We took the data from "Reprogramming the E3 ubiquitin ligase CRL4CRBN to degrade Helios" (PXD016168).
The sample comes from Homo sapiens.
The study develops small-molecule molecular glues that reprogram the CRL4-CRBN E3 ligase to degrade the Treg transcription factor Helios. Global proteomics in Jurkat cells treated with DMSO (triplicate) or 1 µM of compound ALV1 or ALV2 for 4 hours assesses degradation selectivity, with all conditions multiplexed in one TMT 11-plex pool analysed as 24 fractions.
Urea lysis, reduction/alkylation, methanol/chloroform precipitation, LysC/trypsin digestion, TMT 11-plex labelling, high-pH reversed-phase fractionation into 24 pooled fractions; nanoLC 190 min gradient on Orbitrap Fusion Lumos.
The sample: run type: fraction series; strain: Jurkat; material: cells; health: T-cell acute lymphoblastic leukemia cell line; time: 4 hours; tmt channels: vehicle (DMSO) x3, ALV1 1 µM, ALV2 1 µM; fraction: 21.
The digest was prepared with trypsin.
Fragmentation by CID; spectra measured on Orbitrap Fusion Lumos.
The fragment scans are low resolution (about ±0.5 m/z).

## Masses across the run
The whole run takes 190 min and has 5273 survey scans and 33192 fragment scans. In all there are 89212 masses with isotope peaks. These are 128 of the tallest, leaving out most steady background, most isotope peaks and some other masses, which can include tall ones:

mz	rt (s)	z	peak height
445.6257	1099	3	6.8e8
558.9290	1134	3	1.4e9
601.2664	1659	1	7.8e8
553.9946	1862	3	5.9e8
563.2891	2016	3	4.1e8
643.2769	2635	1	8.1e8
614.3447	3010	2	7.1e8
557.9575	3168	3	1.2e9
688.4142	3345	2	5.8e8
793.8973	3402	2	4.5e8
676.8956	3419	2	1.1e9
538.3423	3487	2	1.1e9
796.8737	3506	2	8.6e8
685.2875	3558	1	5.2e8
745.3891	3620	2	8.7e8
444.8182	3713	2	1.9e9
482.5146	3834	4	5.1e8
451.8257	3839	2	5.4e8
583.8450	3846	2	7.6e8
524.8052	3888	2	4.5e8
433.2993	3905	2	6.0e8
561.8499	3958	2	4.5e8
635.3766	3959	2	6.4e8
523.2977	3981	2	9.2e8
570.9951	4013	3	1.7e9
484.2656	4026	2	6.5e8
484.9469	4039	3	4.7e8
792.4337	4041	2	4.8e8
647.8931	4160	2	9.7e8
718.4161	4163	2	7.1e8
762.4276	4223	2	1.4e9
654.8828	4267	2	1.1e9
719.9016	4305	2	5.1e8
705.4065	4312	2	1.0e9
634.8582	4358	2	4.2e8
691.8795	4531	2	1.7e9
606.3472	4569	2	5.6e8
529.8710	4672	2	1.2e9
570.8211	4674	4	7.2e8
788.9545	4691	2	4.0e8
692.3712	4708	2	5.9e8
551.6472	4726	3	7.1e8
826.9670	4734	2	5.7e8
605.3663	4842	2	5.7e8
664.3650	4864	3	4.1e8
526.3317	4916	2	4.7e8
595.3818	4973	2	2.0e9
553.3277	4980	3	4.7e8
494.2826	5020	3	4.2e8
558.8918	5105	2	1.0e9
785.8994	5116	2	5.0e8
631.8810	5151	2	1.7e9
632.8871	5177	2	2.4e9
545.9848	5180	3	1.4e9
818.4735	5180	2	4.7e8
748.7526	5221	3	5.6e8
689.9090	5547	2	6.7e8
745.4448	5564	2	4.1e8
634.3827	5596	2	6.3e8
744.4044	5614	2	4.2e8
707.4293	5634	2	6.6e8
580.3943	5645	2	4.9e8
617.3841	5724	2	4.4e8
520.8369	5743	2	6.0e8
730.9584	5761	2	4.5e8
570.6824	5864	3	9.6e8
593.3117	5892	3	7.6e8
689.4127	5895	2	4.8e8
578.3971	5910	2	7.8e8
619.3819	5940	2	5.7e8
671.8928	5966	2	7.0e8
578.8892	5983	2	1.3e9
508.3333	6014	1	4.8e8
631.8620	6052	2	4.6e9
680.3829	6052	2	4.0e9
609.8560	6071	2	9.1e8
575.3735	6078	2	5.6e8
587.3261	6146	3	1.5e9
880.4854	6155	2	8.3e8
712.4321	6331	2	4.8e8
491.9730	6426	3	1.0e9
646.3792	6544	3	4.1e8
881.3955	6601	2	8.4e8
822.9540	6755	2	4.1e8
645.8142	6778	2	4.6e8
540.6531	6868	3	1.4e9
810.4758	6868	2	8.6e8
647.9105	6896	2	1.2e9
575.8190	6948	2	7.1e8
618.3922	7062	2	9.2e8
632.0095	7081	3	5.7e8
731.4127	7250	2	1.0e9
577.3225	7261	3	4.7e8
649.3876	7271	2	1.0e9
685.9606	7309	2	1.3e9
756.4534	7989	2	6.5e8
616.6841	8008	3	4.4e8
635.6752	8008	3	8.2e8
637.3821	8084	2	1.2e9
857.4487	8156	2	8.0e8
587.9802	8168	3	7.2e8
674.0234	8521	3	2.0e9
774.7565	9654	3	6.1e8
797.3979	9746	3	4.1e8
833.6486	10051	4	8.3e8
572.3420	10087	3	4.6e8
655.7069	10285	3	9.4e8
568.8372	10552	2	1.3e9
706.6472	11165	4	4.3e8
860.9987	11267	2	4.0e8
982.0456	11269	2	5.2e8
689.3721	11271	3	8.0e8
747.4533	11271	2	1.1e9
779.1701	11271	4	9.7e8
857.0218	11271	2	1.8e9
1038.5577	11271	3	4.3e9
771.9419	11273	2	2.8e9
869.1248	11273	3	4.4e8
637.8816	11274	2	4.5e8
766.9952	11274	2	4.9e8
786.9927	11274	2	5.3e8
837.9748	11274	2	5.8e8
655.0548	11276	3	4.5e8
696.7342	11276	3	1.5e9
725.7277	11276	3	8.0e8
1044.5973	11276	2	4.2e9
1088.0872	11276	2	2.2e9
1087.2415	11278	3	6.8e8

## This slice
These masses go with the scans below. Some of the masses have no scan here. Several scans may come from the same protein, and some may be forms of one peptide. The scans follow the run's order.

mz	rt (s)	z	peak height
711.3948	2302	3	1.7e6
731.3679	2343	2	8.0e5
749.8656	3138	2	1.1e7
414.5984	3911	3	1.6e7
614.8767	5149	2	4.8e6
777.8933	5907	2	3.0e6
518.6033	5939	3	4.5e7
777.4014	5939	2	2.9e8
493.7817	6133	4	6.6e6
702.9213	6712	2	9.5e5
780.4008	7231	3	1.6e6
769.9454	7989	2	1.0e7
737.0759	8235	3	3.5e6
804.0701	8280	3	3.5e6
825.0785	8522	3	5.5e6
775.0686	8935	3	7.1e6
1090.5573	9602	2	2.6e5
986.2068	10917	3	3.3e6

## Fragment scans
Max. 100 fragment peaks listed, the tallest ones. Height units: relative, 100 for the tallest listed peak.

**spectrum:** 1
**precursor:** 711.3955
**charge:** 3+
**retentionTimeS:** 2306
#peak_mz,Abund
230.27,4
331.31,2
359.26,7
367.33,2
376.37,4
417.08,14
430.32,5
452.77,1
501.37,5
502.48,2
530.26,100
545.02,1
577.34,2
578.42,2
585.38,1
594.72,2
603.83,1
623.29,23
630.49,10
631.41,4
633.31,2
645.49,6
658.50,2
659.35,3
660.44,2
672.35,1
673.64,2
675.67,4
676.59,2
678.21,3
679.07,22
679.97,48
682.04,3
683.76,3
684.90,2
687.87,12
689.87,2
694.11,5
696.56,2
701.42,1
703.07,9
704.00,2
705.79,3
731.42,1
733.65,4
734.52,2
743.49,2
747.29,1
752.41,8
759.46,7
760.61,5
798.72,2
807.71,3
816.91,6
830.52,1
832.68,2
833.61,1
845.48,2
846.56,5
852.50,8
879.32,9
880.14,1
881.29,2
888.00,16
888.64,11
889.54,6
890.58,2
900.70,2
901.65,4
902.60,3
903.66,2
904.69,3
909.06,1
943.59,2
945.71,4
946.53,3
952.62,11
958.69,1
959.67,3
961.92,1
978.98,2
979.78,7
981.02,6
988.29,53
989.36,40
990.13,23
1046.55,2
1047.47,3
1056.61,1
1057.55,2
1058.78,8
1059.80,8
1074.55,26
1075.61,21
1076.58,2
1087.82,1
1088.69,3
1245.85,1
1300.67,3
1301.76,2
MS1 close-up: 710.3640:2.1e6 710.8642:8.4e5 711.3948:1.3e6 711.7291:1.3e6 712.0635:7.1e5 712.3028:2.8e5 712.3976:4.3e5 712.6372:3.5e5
Fragment matches: 376.37 [y1 +K[TMT6plex]] | 733.65 [y2 +K[TMT6plex]] | 417.08 [y3++ +V] | 1058.78 [y5 +PE] | 530.26 [y5++] | 623.29 [y7++ +GE] | 687.87 [y8++ +E] | 752.41 [y9++ +E] | 359.26 [b1 +[TMT6plex]-E] | 430.32 [b2 +A] | 501.37 [b3 +A] | 630.49 [b4 +E] | 759.46 [b5 +E] | 888.64 [b6 +E] | 1074.55 [b8 +GE] | 1300.67 [b10 +PE] | 879.32 [b12++ +VK[TMT6plex]] | 331.31 [a1] | 631.41 [b4 iso1] | 734.52 [y2 iso1] | 889.54 [b6 iso1] | 1075.61 [b8 iso1] | 1301.76 [b10 iso1]
Candidates: {"[TMT6plex]-EAAEEEGEPEVK[TMT6plex]K[TMT6plex]": "almost certain, 99%"}

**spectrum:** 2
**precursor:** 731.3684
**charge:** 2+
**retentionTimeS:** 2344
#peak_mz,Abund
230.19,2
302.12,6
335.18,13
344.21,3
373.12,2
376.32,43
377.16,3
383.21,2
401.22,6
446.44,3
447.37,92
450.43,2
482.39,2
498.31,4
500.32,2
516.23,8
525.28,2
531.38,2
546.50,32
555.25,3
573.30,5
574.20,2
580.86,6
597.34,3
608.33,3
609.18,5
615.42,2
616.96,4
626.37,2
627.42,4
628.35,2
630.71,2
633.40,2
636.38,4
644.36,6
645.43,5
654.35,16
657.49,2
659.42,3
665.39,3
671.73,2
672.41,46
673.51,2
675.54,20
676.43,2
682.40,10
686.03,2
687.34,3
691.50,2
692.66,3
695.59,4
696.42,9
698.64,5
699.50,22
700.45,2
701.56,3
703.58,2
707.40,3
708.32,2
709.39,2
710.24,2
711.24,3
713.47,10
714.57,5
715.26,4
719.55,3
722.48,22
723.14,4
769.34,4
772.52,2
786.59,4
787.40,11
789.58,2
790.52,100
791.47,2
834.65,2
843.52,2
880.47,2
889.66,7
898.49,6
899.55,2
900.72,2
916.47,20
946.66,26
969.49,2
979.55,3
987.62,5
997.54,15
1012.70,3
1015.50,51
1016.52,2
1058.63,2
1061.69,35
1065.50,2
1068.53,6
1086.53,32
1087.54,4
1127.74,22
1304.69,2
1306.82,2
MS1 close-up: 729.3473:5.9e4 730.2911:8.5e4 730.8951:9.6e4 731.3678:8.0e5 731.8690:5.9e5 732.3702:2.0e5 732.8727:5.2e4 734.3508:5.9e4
Fragment matches: 376.32 [y1 +K[TMT6plex]] | 447.37 [y2 +A] | 546.50 [y3 +V] | 675.54 [y4 +E] | 790.52 [y5 +D] | 889.66 [y6 +V] | 946.66 [y7 +G] | 1061.69 [y8 +D] | 531.38 [y8++] | 302.12 [b3 +GDE] | 401.22 [b4 +V] | 516.23 [b5 +D] | 573.30 [b6 +G] | 672.41 [b7 +V] | 787.40 [b8 +D] | 916.47 [b9 +E] | 1015.50 [b10 +V] | 1086.53 [b11 +A] | 657.49 [y4-H2O] | 383.21 [b4-H2O] | 498.31 [b5-H2O] | 555.25 [b6-H2O] | 654.35 [b7-H2O] | 769.34 [b8-H2O] | 898.49 [b9-H2O] | 997.54 [b10-H2O] | 1068.53 [b11-H2O] | 644.36 [a7] | 722.48 [prec-H2O++] | 377.16 [y1 iso1] | 574.20 [b6 iso1] | 673.51 [b7 iso1] | 676.43 [y4 iso1] | 791.47 [y5 iso1] | 899.55 [b9-H2O iso1] | 1016.52 [b10 iso1] | 1087.54 [b11 iso1]
Candidates: {"GDEVDGVDEVAK[TMT6plex]": "almost certain, 99%"}

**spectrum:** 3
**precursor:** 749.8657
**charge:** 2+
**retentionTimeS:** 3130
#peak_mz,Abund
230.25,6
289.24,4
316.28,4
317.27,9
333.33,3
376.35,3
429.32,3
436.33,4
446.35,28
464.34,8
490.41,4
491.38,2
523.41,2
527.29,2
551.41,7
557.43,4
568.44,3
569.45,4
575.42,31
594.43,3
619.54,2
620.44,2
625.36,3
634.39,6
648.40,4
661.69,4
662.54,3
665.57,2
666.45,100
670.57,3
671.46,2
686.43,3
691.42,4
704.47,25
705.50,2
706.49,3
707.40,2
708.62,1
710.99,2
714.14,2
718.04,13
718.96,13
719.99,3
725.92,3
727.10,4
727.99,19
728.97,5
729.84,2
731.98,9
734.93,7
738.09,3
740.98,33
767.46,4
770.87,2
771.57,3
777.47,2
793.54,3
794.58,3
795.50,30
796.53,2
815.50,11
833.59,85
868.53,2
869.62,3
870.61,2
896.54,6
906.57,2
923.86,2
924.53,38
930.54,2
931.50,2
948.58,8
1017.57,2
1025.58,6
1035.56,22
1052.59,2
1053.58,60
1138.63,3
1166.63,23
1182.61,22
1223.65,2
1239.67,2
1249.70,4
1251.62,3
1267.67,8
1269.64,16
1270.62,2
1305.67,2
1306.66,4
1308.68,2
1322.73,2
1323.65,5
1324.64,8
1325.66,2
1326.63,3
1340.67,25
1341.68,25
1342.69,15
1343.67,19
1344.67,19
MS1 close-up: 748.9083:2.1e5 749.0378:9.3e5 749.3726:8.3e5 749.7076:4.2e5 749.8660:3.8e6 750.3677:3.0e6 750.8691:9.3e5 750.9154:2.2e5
Fragment matches: 333.33 [y3 +TGR] | 575.42 [y5 +EL] | 704.47 [y6 +E] | 833.59 [y7 +E] | 948.58 [y8 +D] | 1035.56 [y9 +S] | 1182.61 [y10 +F] | 317.27 [b1 +[TMT6plex]-S] | 464.34 [b2 +F] | 551.41 [b3 +S] | 666.45 [b4 +D] | 795.50 [b5 +E] | 924.53 [b6 +E] | 1053.58 [b7 +E] | 1166.63 [b8 +L] | 1267.67 [b9 +T] | 1324.64 [b10 +G] | 316.28 [y3-NH3] | 429.32 [y4-NH3] | 557.43 [y5-H2O] | 686.43 [y6-H2O] | 815.50 [y7-H2O] | 930.54 [y8-H2O] | 1017.57 [y9-H2O] | 648.40 [b4-H2O] | 777.47 [b5-H2O] | 1249.70 [b9-H2O] | 1306.66 [b10-H2O] | 289.24 [a1] | 436.33 [a2] | 523.41 [a3] | 767.46 [a5] | 896.54 [a6] | 1025.58 [a7] | 1138.63 [a8] | 1239.67 [a9] | 446.35 [y4 or b2-H2O] | 740.98 [prec-H2O++] | 705.50 [y6 iso1] | 796.53 [b5 iso1] | 1325.66 [b10 iso1]
Candidates: {"[TMT6plex]-SFSDEEELTGR": "almost certain, 99%"}

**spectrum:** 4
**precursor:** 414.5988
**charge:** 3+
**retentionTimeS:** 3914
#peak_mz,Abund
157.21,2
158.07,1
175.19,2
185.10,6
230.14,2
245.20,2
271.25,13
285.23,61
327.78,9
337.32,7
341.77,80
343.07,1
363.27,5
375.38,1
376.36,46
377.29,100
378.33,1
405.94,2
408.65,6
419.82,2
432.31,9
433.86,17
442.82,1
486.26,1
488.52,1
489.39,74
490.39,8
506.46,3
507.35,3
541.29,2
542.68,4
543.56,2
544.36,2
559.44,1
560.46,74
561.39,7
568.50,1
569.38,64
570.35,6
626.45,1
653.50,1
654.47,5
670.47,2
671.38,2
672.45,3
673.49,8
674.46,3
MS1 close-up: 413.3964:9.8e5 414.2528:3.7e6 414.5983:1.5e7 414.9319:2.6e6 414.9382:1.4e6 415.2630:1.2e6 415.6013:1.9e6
Fragment matches: 376.36 [y1 +K[TMT6plex]] | 489.39 [y2 +L] | 560.46 [y3 +A] | 673.49 [y4 +L] | 337.32 [y4++] | 569.38 [b3 +[TMT6plex]-HAM] | 285.23 [b3++] | 341.77 [b4++ +L] | 377.29 [b5++ +A] | 433.86 [b6++ +L] | 541.29 [a3] | 490.39 [y2 iso1] | 561.39 [y3 iso1] | 570.35 [b3 iso1] | 674.46 [y4 iso1]
Candidates: {"[TMT6plex]-HAMLALK[TMT6plex]": "almost certain, 98%"}

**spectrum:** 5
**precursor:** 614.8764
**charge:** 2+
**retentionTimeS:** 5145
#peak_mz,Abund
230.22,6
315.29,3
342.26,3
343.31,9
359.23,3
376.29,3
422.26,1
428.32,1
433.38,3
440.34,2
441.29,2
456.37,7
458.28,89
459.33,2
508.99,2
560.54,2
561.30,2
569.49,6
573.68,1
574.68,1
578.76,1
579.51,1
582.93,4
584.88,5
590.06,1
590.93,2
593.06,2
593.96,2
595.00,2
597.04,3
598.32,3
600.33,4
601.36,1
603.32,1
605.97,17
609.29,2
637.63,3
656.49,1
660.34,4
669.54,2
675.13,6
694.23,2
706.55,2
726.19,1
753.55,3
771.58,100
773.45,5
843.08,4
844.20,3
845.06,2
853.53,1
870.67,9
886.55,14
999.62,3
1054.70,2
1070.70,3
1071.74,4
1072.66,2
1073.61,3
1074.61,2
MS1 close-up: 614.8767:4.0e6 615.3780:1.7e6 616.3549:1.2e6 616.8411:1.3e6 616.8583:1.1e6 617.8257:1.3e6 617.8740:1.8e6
Fragment matches: 359.23 [y3 +PSR] | 458.28 [y4 +V] | 660.34 [y6 +SD] | 773.45 [y7 +I] | 886.55 [y8 +I] | 343.31 [b1 +[TMT6plex]-I] | 456.37 [b2 +I] | 569.49 [b3 +I] | 656.49 [b4 +S] | 771.58 [b5 +D] | 870.67 [b6 +V] | 1054.70 [b8 +PS] | 342.26 [y3-NH3] | 440.34 [y4-H2O] | 753.55 [b5-H2O] | 315.29 [a1] | 605.97 [prec-H2O++] | 459.33 [y4 iso1]
Candidates: {"[TMT6plex]-IIISDVPSR": "almost certain, 99%"}

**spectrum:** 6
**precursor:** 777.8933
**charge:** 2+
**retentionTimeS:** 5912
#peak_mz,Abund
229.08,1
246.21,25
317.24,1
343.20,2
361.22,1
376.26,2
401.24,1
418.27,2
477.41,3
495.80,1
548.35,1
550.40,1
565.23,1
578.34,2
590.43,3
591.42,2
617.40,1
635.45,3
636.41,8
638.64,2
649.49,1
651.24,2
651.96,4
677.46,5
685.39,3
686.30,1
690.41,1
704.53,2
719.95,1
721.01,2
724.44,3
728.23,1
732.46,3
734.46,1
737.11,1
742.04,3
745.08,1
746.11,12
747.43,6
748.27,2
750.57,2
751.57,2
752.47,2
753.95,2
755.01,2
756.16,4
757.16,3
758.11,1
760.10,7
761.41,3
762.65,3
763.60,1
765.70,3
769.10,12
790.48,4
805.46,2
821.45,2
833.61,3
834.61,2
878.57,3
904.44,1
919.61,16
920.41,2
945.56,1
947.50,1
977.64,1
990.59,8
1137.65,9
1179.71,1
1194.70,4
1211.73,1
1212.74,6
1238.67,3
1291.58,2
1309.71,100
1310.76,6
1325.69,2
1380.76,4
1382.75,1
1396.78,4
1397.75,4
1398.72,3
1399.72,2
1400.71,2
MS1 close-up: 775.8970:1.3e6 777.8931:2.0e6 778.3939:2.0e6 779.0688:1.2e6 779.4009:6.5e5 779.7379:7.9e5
Fragment matches: 246.21 [y2 +AR] | 361.22 [y3 +N[Deamidated]] | 636.41 [y6 +AFG] | 878.57 [y8 +LE] | 1238.67 [y11 +TC[Carbamidomethyl]V] | 578.34 [b3 +[TMT6plex]-STC[Carbamidomethyl]] | 677.46 [b4 +V] | 790.48 [b5 +L] | 919.61 [b6 +E] | 990.59 [b7 +A] | 1194.70 [b9 +FG] | 1309.71 [b10 +N[Deamidated]] | 1380.76 [b11 +A] | 747.43 [y7-H2O] | 762.65 [a5] | 1137.65 [y10 or b8] | 769.10 [prec-H2O++] | 748.27 [y7-H2O iso1] | 920.41 [b6 iso1] | 1310.76 [b10 iso1]
Candidates: {"[TMT6plex]-STC[Carbamidomethyl]VLEAFGN[Deamidated]AR": "almost certain, 99%"}

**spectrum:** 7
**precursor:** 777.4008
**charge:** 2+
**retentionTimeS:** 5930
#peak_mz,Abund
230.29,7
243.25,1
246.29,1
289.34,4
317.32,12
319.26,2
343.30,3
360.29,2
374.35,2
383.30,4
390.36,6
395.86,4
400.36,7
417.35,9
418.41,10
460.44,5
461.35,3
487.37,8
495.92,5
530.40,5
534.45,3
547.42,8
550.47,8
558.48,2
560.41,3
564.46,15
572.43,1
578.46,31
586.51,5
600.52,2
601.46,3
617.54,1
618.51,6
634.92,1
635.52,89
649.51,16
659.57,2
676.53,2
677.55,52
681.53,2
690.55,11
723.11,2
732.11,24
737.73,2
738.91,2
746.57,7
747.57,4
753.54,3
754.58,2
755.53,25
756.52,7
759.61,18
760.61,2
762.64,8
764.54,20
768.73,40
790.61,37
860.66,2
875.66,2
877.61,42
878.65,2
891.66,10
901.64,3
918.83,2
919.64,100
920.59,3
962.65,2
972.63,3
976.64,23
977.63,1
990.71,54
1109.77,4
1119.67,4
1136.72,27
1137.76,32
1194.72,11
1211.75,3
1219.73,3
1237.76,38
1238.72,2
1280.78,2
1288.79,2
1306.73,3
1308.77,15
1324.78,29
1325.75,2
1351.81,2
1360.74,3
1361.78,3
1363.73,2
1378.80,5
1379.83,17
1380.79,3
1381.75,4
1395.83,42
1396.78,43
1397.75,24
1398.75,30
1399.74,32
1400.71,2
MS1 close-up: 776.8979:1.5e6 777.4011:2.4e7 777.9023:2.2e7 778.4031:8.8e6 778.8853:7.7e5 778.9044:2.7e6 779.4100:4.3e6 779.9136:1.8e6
Compared with scan 6, this peptide measures about 0.98 Da lighter. Shared peaks include that scan's b3, b4, b5, b6, b7, b9 and y2.
Fragment matches: 246.29 [y2 +AR] | 417.35 [y4 +GN] | 564.46 [y5 +F] | 635.52 [y6 +A] | 764.54 [y7 +E] | 877.61 [y8 +L] | 976.64 [y9 +V] | 1136.72 [y10 +C[Carbamidomethyl]] | 1237.76 [y11 +T] | 317.32 [b1 +[TMT6plex]-S] | 418.41 [b2 +T] | 578.46 [b3 +C[Carbamidomethyl]] | 677.55 [b4 +V] | 790.61 [b5 +L] | 919.64 [b6 +E] | 990.71 [b7 +A] | 1137.76 [b8 +F] | 1194.72 [b9 +G] | 1308.77 [b10 +N] | 1379.83 [b11 +A] | 343.30 [y3-NH3] | 547.42 [y5-NH3] | 618.51 [y6-NH3] | 746.57 [y7-H2O] | 860.66 [y8-NH3] | 1219.73 [y11-H2O] | 560.41 [b3-H2O] | 901.64 [b6-H2O] | 972.63 [b7-H2O] | 289.34 [a1] | 390.36 [a2] | 550.47 [a3] | 649.51 [a4] | 762.64 [a5] | 891.66 [a6] | 962.65 [a7] | 1109.77 [a8] | 1280.78 [a10] | 768.73 [prec-H2O++] | 878.65 [y8 iso1] | 920.59 [b6 iso1] | 977.63 [y9 iso1] | 1238.72 [y11 iso1] | 1380.79 [b11 iso1]
Candidates: {"[TMT6plex]-STC[Carbamidomethyl]VLEAFGNAR": "almost certain, 99%"}

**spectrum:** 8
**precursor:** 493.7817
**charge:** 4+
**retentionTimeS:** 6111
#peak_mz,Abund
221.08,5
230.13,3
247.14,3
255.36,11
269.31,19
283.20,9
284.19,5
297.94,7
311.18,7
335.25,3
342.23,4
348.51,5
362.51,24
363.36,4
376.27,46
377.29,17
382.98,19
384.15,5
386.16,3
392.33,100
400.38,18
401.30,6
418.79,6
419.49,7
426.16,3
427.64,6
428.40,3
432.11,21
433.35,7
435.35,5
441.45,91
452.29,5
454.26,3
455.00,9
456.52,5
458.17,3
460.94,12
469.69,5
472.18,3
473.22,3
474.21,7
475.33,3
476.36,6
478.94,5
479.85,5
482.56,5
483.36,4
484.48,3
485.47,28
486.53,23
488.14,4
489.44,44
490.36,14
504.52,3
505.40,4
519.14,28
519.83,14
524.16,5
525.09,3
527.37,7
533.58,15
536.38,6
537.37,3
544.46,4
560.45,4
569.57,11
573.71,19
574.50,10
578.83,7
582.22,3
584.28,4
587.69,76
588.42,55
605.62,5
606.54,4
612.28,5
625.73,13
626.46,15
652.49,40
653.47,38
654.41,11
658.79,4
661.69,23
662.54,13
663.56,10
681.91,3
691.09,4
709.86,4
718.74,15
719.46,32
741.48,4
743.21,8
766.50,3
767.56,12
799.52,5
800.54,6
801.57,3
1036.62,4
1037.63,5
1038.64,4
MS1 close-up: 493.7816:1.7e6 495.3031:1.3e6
Fragment matches: 376.27 [y1 +K[TMT6plex]] | 489.44 [y2 +L] | 652.49 [y3 +Y] | 799.52 [y4 +F] | 533.58 [y6++ +EH] | 625.73 [y8++ +LA] | 718.74 [y10++ +GE] | 400.38 [b2 +[TMT6plex]-LG] | 269.31 [b3++ +H] | 362.51 [b5++ +GE] | 1036.62 [b8 +LAE] | 587.69 [b9++ +H] | 392.33 [b9+++] | 377.29 [y1 iso1] | 401.30 [b2 iso1] | 490.36 [y2 iso1]
Candidates: {"[TMT6plex]-LGHGELAEHFYLK[TMT6plex]": "almost certain, 99%"}

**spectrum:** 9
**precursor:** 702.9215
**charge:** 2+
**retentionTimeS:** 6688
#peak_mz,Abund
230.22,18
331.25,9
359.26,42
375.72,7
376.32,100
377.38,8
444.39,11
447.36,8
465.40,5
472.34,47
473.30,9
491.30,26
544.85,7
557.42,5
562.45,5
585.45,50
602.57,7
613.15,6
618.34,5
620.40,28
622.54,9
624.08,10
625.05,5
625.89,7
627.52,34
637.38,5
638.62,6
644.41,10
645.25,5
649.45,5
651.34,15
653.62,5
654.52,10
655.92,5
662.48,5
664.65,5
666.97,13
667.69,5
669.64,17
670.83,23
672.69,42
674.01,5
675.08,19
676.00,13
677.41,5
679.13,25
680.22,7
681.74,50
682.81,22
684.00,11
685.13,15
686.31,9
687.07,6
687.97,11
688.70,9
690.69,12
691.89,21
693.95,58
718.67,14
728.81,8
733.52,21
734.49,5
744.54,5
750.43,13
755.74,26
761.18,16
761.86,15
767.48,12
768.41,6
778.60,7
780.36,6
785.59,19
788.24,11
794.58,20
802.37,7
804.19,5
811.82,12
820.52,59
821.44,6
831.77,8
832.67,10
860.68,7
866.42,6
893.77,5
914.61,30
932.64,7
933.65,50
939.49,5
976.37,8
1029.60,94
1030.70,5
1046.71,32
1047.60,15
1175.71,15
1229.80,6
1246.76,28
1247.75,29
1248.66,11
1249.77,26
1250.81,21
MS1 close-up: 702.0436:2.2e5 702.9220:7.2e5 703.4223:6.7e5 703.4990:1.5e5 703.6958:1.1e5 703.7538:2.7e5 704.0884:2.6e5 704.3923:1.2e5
Fragment matches: 376.32 [y1 +K[TMT6plex]] | 491.30 [y2 +D] | 620.40 [y3 +E] | 733.52 [y4 +L] | 820.52 [y5 +S] | 933.65 [y6 +L] | 1046.71 [y7 +I] | 359.26 [b1 +[TMT6plex]-E] | 472.34 [b2 +I] | 585.45 [b3 +L] | 785.59 [b5 +SL] | 914.61 [b6 +E] | 1029.60 [b7 +D] | 654.52 [b4-H2O] | 767.48 [b5-H2O] | 331.25 [a1] | 444.39 [a2] | 557.42 [a3] | 693.95 [prec-H2O++] | 377.38 [y1 iso1] | 734.49 [y4 iso1] | 768.41 [b5-H2O iso1] | 821.44 [y5 iso1] | 1030.70 [b7 iso1] | 1047.60 [y7 iso1]
Candidates: {"[TMT6plex]-EILSLEDK[TMT6plex]": "almost certain, 99%"}

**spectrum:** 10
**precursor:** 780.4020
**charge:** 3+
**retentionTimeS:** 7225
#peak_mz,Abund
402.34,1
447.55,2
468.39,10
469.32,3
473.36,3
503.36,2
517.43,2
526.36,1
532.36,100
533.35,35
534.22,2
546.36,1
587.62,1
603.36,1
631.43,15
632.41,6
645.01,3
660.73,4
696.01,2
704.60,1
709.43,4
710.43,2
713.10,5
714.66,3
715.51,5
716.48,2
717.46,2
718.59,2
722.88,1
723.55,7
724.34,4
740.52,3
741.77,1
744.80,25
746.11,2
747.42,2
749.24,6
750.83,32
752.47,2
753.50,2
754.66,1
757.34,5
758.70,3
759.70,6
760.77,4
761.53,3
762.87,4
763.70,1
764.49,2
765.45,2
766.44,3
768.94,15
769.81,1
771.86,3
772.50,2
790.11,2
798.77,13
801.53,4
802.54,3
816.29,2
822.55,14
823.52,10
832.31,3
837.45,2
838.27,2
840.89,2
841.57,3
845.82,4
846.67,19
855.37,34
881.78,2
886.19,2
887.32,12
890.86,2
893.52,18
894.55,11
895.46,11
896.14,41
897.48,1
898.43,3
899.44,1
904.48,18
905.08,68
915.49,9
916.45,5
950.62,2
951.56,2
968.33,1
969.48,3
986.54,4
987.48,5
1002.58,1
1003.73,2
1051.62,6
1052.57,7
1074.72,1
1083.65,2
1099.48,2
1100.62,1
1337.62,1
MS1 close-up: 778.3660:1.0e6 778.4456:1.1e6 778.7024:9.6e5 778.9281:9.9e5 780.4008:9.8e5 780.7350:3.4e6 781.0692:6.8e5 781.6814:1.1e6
Fragment matches: 532.36 [y4] | 631.43 [y5 +V] | 801.53 [y7 +GL] | 915.49 [y8 +N] | 645.01 [y12++] | 969.48 [y19++] | 709.43 [b5] | 822.55 [b6 +I] | 893.52 [b7 +A] | 950.62 [b8 +G] | 1051.62 [b9 +T] | 713.10 [b13++] | 798.77 [b15++ +NG] | 855.37 [b16++ +L] | 904.48 [b17++ +V] | 533.35 [y4 iso1] | 632.41 [y5 iso1] | 894.55 [b7 iso1] | 916.45 [y8 iso1]
Candidates: {"[TMT6plex]-ATGSYIAGTN[Deamidated]GNSNGLVPM[Oxidation]LR": "about even, 50%", "[TMT6plex]-ATGSYIAGTNGNSN[Deamidated]GLVPM[Oxidation]LR": "less likely, 25%", "[TMT6plex]-ATGSYIAGTNGN[Deamidated]SNGLVPM[Oxidation]LR": "less likely, 20%"}
These differ only in where the modification sits.

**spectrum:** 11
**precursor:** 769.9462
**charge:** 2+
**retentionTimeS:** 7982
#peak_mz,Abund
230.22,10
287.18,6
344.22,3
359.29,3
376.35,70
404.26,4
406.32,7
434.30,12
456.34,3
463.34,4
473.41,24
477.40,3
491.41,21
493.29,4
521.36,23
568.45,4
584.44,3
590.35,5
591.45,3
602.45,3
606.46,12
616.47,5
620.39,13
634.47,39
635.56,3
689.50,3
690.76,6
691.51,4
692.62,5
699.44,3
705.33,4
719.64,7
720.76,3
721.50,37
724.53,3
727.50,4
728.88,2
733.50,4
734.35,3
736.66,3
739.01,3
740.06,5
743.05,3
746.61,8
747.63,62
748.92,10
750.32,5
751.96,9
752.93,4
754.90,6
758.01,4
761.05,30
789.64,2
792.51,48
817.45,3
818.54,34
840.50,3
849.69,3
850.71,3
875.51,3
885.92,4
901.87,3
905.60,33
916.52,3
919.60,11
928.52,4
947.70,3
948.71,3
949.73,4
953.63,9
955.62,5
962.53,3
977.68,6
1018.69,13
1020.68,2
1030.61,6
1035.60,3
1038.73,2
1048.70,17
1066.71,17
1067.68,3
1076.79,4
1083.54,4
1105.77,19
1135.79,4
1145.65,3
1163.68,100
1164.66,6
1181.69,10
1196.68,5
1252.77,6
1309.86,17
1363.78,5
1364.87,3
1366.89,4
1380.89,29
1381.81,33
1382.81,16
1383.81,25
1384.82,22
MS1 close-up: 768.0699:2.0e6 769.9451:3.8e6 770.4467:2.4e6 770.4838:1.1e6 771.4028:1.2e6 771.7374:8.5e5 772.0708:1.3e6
Fragment matches: 376.35 [y1 +K[TMT6plex]] | 491.41 [y2 +D] | 620.39 [y3 +E] | 721.50 [y4 +T] | 792.51 [y5 +A] | 905.60 [y6 +L] | 1018.69 [y7 +L] | 1105.77 [y8 +S] | 1252.77 [y9 +F] | 287.18 [b1 +[TMT6plex]-G] | 434.30 [b2 +F] | 521.36 [b3 +S] | 634.47 [b4 +L] | 747.63 [b5 +L] | 818.54 [b6 +A] | 919.60 [b7 +T] | 1048.70 [b8 +E] | 1163.68 [b9 +D] | 359.29 [y1-NH3] | 473.41 [y2-H2O] | 602.45 [y3-H2O] | 616.47 [b4-H2O] | 1030.61 [b8-H2O] | 1145.65 [b9-H2O] | 406.32 [a2] | 493.29 [a3] | 606.46 [a4] | 1020.68 [a8] | 761.05 [prec-H2O++] | 635.56 [b4 iso1] | 1164.66 [b9 iso1]
Candidates: {"[TMT6plex]-GFSLLATEDK[TMT6plex]": "almost certain, 99%"}

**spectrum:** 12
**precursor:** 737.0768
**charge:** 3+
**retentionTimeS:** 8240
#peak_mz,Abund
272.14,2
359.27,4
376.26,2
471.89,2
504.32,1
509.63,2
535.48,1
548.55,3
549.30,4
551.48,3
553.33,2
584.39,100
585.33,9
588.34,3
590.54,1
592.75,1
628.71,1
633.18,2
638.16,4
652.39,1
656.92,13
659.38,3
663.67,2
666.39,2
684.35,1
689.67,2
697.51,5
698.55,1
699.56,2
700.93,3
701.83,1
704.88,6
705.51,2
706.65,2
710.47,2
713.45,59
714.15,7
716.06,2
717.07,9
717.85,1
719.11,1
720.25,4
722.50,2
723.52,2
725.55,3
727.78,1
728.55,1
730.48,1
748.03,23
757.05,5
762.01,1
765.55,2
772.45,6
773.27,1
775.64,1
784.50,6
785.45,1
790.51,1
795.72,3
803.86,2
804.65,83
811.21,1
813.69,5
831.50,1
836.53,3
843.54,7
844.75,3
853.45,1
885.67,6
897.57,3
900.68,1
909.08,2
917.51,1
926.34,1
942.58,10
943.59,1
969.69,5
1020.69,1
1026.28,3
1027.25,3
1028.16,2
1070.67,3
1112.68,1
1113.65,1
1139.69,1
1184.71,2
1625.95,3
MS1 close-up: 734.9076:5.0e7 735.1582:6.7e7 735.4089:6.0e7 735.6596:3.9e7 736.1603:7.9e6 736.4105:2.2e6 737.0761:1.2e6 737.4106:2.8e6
Fragment matches: 272.14 [y2 +PR] | 359.27 [y3 +S] | 584.39 [y5 +PQ] | 697.51 [y6 +I] | 784.50 [y7 +S] | 897.57 [y8 +L] | 1139.69 [y10 +NQ] | 588.34 [b4] | 659.38 [b5 +A] | 772.45 [b6 +L] | 843.54 [b7 +A] | 942.58 [b8 +V] | 1070.67 [b9 +Q] | 1184.71 [b10 +N] | 656.92 [b11++ +Q] | 713.45 [b12++ +L] | 757.05 [b13++ +S] | 1625.95 [b14 +I] | 813.69 [b14++] | 969.69 [b17++ +PQS] | 748.03 [b13-H2O++] | 804.65 [b14-H2O++] | 585.33 [y5 iso1] | 698.55 [y6 iso1] | 773.27 [b6 iso1] | 785.45 [y7 iso1] | 943.59 [b8 iso1]
Candidates: {"[TMT6plex]-GDSVALAVQNQLSIPQSPR": "almost certain, 99%"}

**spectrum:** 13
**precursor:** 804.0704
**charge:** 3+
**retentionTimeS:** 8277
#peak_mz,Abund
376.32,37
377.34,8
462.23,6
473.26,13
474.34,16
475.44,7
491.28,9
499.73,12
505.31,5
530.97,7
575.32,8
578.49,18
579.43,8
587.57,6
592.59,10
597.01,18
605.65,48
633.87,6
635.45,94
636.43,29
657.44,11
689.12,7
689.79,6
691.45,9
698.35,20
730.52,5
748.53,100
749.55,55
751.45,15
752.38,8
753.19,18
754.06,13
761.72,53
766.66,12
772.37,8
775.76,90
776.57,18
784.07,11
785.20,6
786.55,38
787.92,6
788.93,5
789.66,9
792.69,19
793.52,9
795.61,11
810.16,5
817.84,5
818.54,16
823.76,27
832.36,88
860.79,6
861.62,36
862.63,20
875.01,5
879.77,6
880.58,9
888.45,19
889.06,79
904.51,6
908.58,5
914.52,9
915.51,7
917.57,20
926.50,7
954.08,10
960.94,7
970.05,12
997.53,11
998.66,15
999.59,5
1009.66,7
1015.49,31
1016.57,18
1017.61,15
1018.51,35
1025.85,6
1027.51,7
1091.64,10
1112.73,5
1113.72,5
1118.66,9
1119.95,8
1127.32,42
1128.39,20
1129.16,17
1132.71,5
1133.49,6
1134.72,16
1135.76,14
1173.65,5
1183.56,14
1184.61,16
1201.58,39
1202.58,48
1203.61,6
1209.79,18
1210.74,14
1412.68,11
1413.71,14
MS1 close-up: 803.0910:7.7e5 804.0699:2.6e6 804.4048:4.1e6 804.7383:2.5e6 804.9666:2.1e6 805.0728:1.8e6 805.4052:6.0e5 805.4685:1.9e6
Fragment matches: 376.32 [y1 +K[TMT6plex]] | 491.28 [y2 +D] | 578.49 [y3 +S] | 635.45 [y4 +G] | 748.53 [y5 +L] | 861.62 [y6 +L] | 998.66 [y7 +H] | 1112.73 [y8 +N] | 1209.79 [y9 +P] | 605.65 [y9++] | 1025.85 [y15++] | 462.23 [b2 +[TMT6plex]-MT] | 751.45 [b4 +C[Carbamidomethyl]E] | 914.52 [b5 +Y] | 1015.49 [b6 +T] | 1201.58 [b7 +W] | 1412.68 [b9 +PN] | 775.76 [b10++ +H] | 832.36 [b11++ +L] | 888.45 [b12++ +L] | 474.34 [y2-NH3] | 730.52 [y5-H2O] | 997.53 [b6-H2O] | 1183.56 [b7-H2O] | 377.34 [y1 iso1] | 579.43 [y3 iso1] | 636.43 [y4 iso1] | 749.55 [y5 iso1] | 752.38 [b4 iso1] | 862.63 [y6 iso1] | 999.59 [y7 iso1] | 1016.57 [b6 iso1] | 1210.74 [y9 iso1]
Candidates: {"[TMT6plex]-MTC[Carbamidomethyl]EYTWPNHLLGSDK[TMT6plex]": "almost certain, 99%"}

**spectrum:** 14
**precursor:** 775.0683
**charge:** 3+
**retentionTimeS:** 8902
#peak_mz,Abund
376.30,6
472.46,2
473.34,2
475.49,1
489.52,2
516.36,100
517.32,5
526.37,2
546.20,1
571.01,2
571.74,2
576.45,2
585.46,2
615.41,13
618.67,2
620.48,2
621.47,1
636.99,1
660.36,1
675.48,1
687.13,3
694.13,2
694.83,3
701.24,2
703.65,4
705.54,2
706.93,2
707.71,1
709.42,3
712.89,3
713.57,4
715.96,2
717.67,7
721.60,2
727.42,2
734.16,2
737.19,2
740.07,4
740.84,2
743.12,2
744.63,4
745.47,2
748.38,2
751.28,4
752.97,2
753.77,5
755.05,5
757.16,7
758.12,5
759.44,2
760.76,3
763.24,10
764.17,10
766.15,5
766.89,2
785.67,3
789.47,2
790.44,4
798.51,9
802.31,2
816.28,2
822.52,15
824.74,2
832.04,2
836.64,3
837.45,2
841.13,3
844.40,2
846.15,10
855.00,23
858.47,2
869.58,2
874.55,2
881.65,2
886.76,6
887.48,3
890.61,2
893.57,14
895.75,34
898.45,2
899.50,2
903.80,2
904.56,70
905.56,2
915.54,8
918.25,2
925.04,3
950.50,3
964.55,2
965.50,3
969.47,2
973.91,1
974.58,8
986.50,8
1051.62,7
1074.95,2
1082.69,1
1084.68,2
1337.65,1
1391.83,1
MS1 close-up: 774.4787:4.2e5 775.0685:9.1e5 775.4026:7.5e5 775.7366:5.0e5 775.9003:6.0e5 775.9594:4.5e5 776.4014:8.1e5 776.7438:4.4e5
Fragment matches: 516.36 [y4] | 615.41 [y5 +V] | 785.67 [y7 +GL] | 986.50 [y9 +SN] | 709.42 [b5] | 822.52 [b6 +I] | 893.57 [b7 +A] | 950.50 [b8 +G] | 1051.62 [b9 +T] | 712.89 [b13++] | 798.51 [b15++ +NG] | 855.00 [b16++ +L] | 904.56 [b17++ +V] | 789.47 [b15-H2O++] | 846.15 [b16-H2O++] | 895.75 [b17-H2O++] | 517.32 [y4 iso1]
Candidates: {"[TMT6plex]-ATGSYIAGTN[Deamidated]GNSNGLVPMLR": "more likely than not, 75%", "[TMT6plex]-ATGSYIAGTNGN[Deamidated]SNGLVPMLR": "less likely, 25%"}
These differ only in where the modification sits.

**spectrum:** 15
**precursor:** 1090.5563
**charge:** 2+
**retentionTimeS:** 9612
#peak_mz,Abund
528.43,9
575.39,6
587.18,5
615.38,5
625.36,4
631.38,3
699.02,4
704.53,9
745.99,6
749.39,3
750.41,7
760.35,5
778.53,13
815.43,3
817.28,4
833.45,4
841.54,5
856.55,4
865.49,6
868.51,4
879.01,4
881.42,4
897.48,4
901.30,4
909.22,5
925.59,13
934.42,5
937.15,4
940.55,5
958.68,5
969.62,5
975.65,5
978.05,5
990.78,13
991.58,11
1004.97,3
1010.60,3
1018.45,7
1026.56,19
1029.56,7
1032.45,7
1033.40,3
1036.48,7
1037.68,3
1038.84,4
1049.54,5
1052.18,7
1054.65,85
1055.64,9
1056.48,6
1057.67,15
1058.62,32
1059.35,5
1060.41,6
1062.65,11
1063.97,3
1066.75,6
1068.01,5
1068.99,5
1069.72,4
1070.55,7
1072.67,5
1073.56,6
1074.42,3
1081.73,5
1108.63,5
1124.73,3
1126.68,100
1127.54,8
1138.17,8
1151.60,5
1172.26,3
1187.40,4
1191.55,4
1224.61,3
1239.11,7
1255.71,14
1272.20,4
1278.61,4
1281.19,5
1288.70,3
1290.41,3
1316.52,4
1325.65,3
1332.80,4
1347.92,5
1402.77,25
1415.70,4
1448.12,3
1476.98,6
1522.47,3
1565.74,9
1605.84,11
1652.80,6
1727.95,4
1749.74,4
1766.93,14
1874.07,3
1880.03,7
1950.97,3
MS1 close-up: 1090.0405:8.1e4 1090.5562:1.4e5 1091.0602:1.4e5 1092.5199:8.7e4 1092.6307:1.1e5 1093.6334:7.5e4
Fragment matches: 575.39 [y5] | 704.53 [y6 +E] | 833.45 [y7 +E] | 1029.56 [y9 +PV] | 1126.68 [y10 +P] | 1255.71 [y11 +E] | 1402.77 [y12 +F] | 1565.74 [y13 +Y] | 1652.80 [y14 +S] | 1766.93 [y15 +N] | 1880.03 [y16 +L] | 940.55 [y16++] | 528.43 [b3 +[TMT6plex]-ALN] | 615.38 [b4 +S] | 778.53 [b5 +Y] | 925.59 [b6 +F] | 1054.65 [b7 +E] | 1151.60 [b8 +P] | 1347.92 [b10 +PV] | 1476.98 [b11 +E] | 1605.84 [b12 +E] | 815.43 [y7-H2O] | 1108.63 [y10-H2O] | 1026.56 [a7] | 1055.64 [b7 iso1] | 1127.54 [y10 iso1]
Candidates: {"[TMT6plex]-ALNSYFEPPVEESALER": "almost certain, 99%"}

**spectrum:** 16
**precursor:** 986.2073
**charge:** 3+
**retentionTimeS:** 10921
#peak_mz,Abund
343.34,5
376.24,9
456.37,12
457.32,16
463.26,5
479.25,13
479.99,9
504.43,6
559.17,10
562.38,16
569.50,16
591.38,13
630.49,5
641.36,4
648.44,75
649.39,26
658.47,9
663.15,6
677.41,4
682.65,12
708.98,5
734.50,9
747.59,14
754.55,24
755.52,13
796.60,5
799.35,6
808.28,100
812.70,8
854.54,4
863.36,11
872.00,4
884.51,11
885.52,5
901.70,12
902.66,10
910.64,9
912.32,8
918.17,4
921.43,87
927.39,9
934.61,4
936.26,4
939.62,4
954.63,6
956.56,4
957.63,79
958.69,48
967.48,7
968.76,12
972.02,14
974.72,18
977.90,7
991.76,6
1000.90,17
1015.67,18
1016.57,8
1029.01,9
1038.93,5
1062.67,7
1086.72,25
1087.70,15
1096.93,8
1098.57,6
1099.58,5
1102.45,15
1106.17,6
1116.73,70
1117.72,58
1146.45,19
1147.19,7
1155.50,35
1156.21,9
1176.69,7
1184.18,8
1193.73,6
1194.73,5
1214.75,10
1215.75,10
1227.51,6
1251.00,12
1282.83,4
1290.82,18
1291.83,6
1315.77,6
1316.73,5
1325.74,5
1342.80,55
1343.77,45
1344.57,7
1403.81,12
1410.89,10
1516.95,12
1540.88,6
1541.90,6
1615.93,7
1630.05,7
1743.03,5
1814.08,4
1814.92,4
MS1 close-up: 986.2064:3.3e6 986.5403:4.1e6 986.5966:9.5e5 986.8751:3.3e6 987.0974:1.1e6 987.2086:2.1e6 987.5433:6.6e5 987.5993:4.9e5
Fragment matches: 376.24 [y1 +K[TMT6plex]] | 504.43 [y2 +Q] | 591.38 [y3 +S] | 648.44 [y4 +G] | 747.59 [y5 +V] | 957.63 [y7 +PL] | 1086.72 [y8 +E] | 1214.75 [y9 +Q] | 1315.77 [y10 +T] | 658.47 [y10++] | 708.98 [y11++ +T] | 808.28 [y13++ +PT] | 921.43 [y15++ +PE] | 972.02 [y16++ +T] | 1029.01 [y17++ +N] | 1102.45 [y18++ +F] | 1251.00 [y21++ +PSI] | 457.32 [b2 +[TMT6plex]-NI] | 641.36 [b4 +PS] | 754.55 [b5 +I] | 901.70 [b6 +F] | 1015.67 [b7 +N] | 1116.73 [b8 +T] | 1342.80 [b10 +PE] | 1540.88 [b12 +PT] | 1743.03 [b14 +TT] | 872.00 [b14++] | 936.26 [b15++ +Q] | 1000.90 [b16++ +E] | 1155.50 [b19++ +PLV] | 630.49 [y4-H2O] | 939.62 [y7-H2O] | 884.51 [b6-NH3] | 1325.74 [b10-NH3] | 812.70 [b13-H2O++] | 991.76 [b16-H2O++] | 1146.45 [b19-H2O++] | 649.39 [y4 iso1] | 755.52 [b5 iso1] | 885.52 [b6-NH3 iso1] | 958.69 [y7 iso1] | 1016.57 [b7 iso1] | 1087.70 [y8 iso1] | 1117.72 [b8 iso1] | 1316.73 [y10 iso1] | 1343.77 [b10 iso1] | 1541.90 [b12 iso1]
Candidates: {"[TMT6plex]-NIPSIFNTPEPTTTQEPLVGSQK[TMT6plex]": "almost certain, 99%"}

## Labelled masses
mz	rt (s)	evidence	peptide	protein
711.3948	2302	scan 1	[TMT6plex]-EAAEEEGEPEVK[TMT6plex]K[TMT6plex]	TDP2
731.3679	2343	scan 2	GDEVDGVDEVAK[TMT6plex]	PARP1
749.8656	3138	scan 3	[TMT6plex]-SFSDEEELTGR	SH3TC1
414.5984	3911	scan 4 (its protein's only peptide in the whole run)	[TMT6plex]-HAMLALK[TMT6plex]	AP5B1 (rests on one peptide)
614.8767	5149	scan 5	[TMT6plex]-IIISDVPSR	BBX
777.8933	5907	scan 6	[TMT6plex]-STC[Carbamidomethyl]VLEAFGN[Deamidated]AR	MYO1G
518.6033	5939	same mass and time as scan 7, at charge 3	[TMT6plex]-STC[Carbamidomethyl]VLEAFGNAR	MYO1G
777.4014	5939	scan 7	[TMT6plex]-STC[Carbamidomethyl]VLEAFGNAR	MYO1G
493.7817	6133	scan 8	[TMT6plex]-LGHGELAEHFYLK[TMT6plex]	SH3TC1
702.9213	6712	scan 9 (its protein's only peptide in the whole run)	[TMT6plex]-EILSLEDK[TMT6plex]	SETDB2 (rests on one peptide)
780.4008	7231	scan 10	[TMT6plex]-ATGSYIAGTN[Deamidated]GNSNGLVPM[Oxidation]LR (site uncertain)	RRM1
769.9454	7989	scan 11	[TMT6plex]-GFSLLATEDK[TMT6plex]	PARP1
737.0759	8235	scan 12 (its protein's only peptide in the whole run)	[TMT6plex]-GDSVALAVQNQLSIPQSPR	STK16 (rests on one peptide)
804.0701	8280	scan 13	[TMT6plex]-MTC[Carbamidomethyl]EYTWPNHLLGSDK[TMT6plex]	MYO1G
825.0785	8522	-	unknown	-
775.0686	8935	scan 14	[TMT6plex]-ATGSYIAGTN[Deamidated]GNSNGLVPMLR (site uncertain)	RRM1
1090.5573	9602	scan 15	[TMT6plex]-ALNSYFEPPVEESALER	TDP2
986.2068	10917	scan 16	[TMT6plex]-NIPSIFNTPEPTTTQEPLVGSQK[TMT6plex]	BBX

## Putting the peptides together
- Scans 1 and 15: 2 peptides of Tyrosyl-DNA phosphodiesterase 2 (TDP2, O95551). These scans cover residues 12-24 and 57-73 of its 362 residues.
- Scans 2 and 11: 2 peptides of Poly [ADP-ribose] polymerase 1 (PARP1, P09874). These scans cover residues 183-192 and 210-221 of its 1014 residues.
- Scans 3 and 8: 2 peptides of SH3 domain and tetratricopeptide repeat-containing protein 1 (SH3TC1, Q8TE82). These scans cover residues 532-542 and 1205-1217 of its 1336 residues.
- Scans 5 and 16: 2 peptides of HMG box transcription factor BBX (BBX, Q8WY36). These scans cover residues 417-425 and 802-824 of its 941 residues.
- Scans 6, 7 and 13: 2 peptides of Unconventional myosin-Ig (MYO1G, B0I1T2). These scans cover residues 141-152 and 653-668 of its 1018 residues.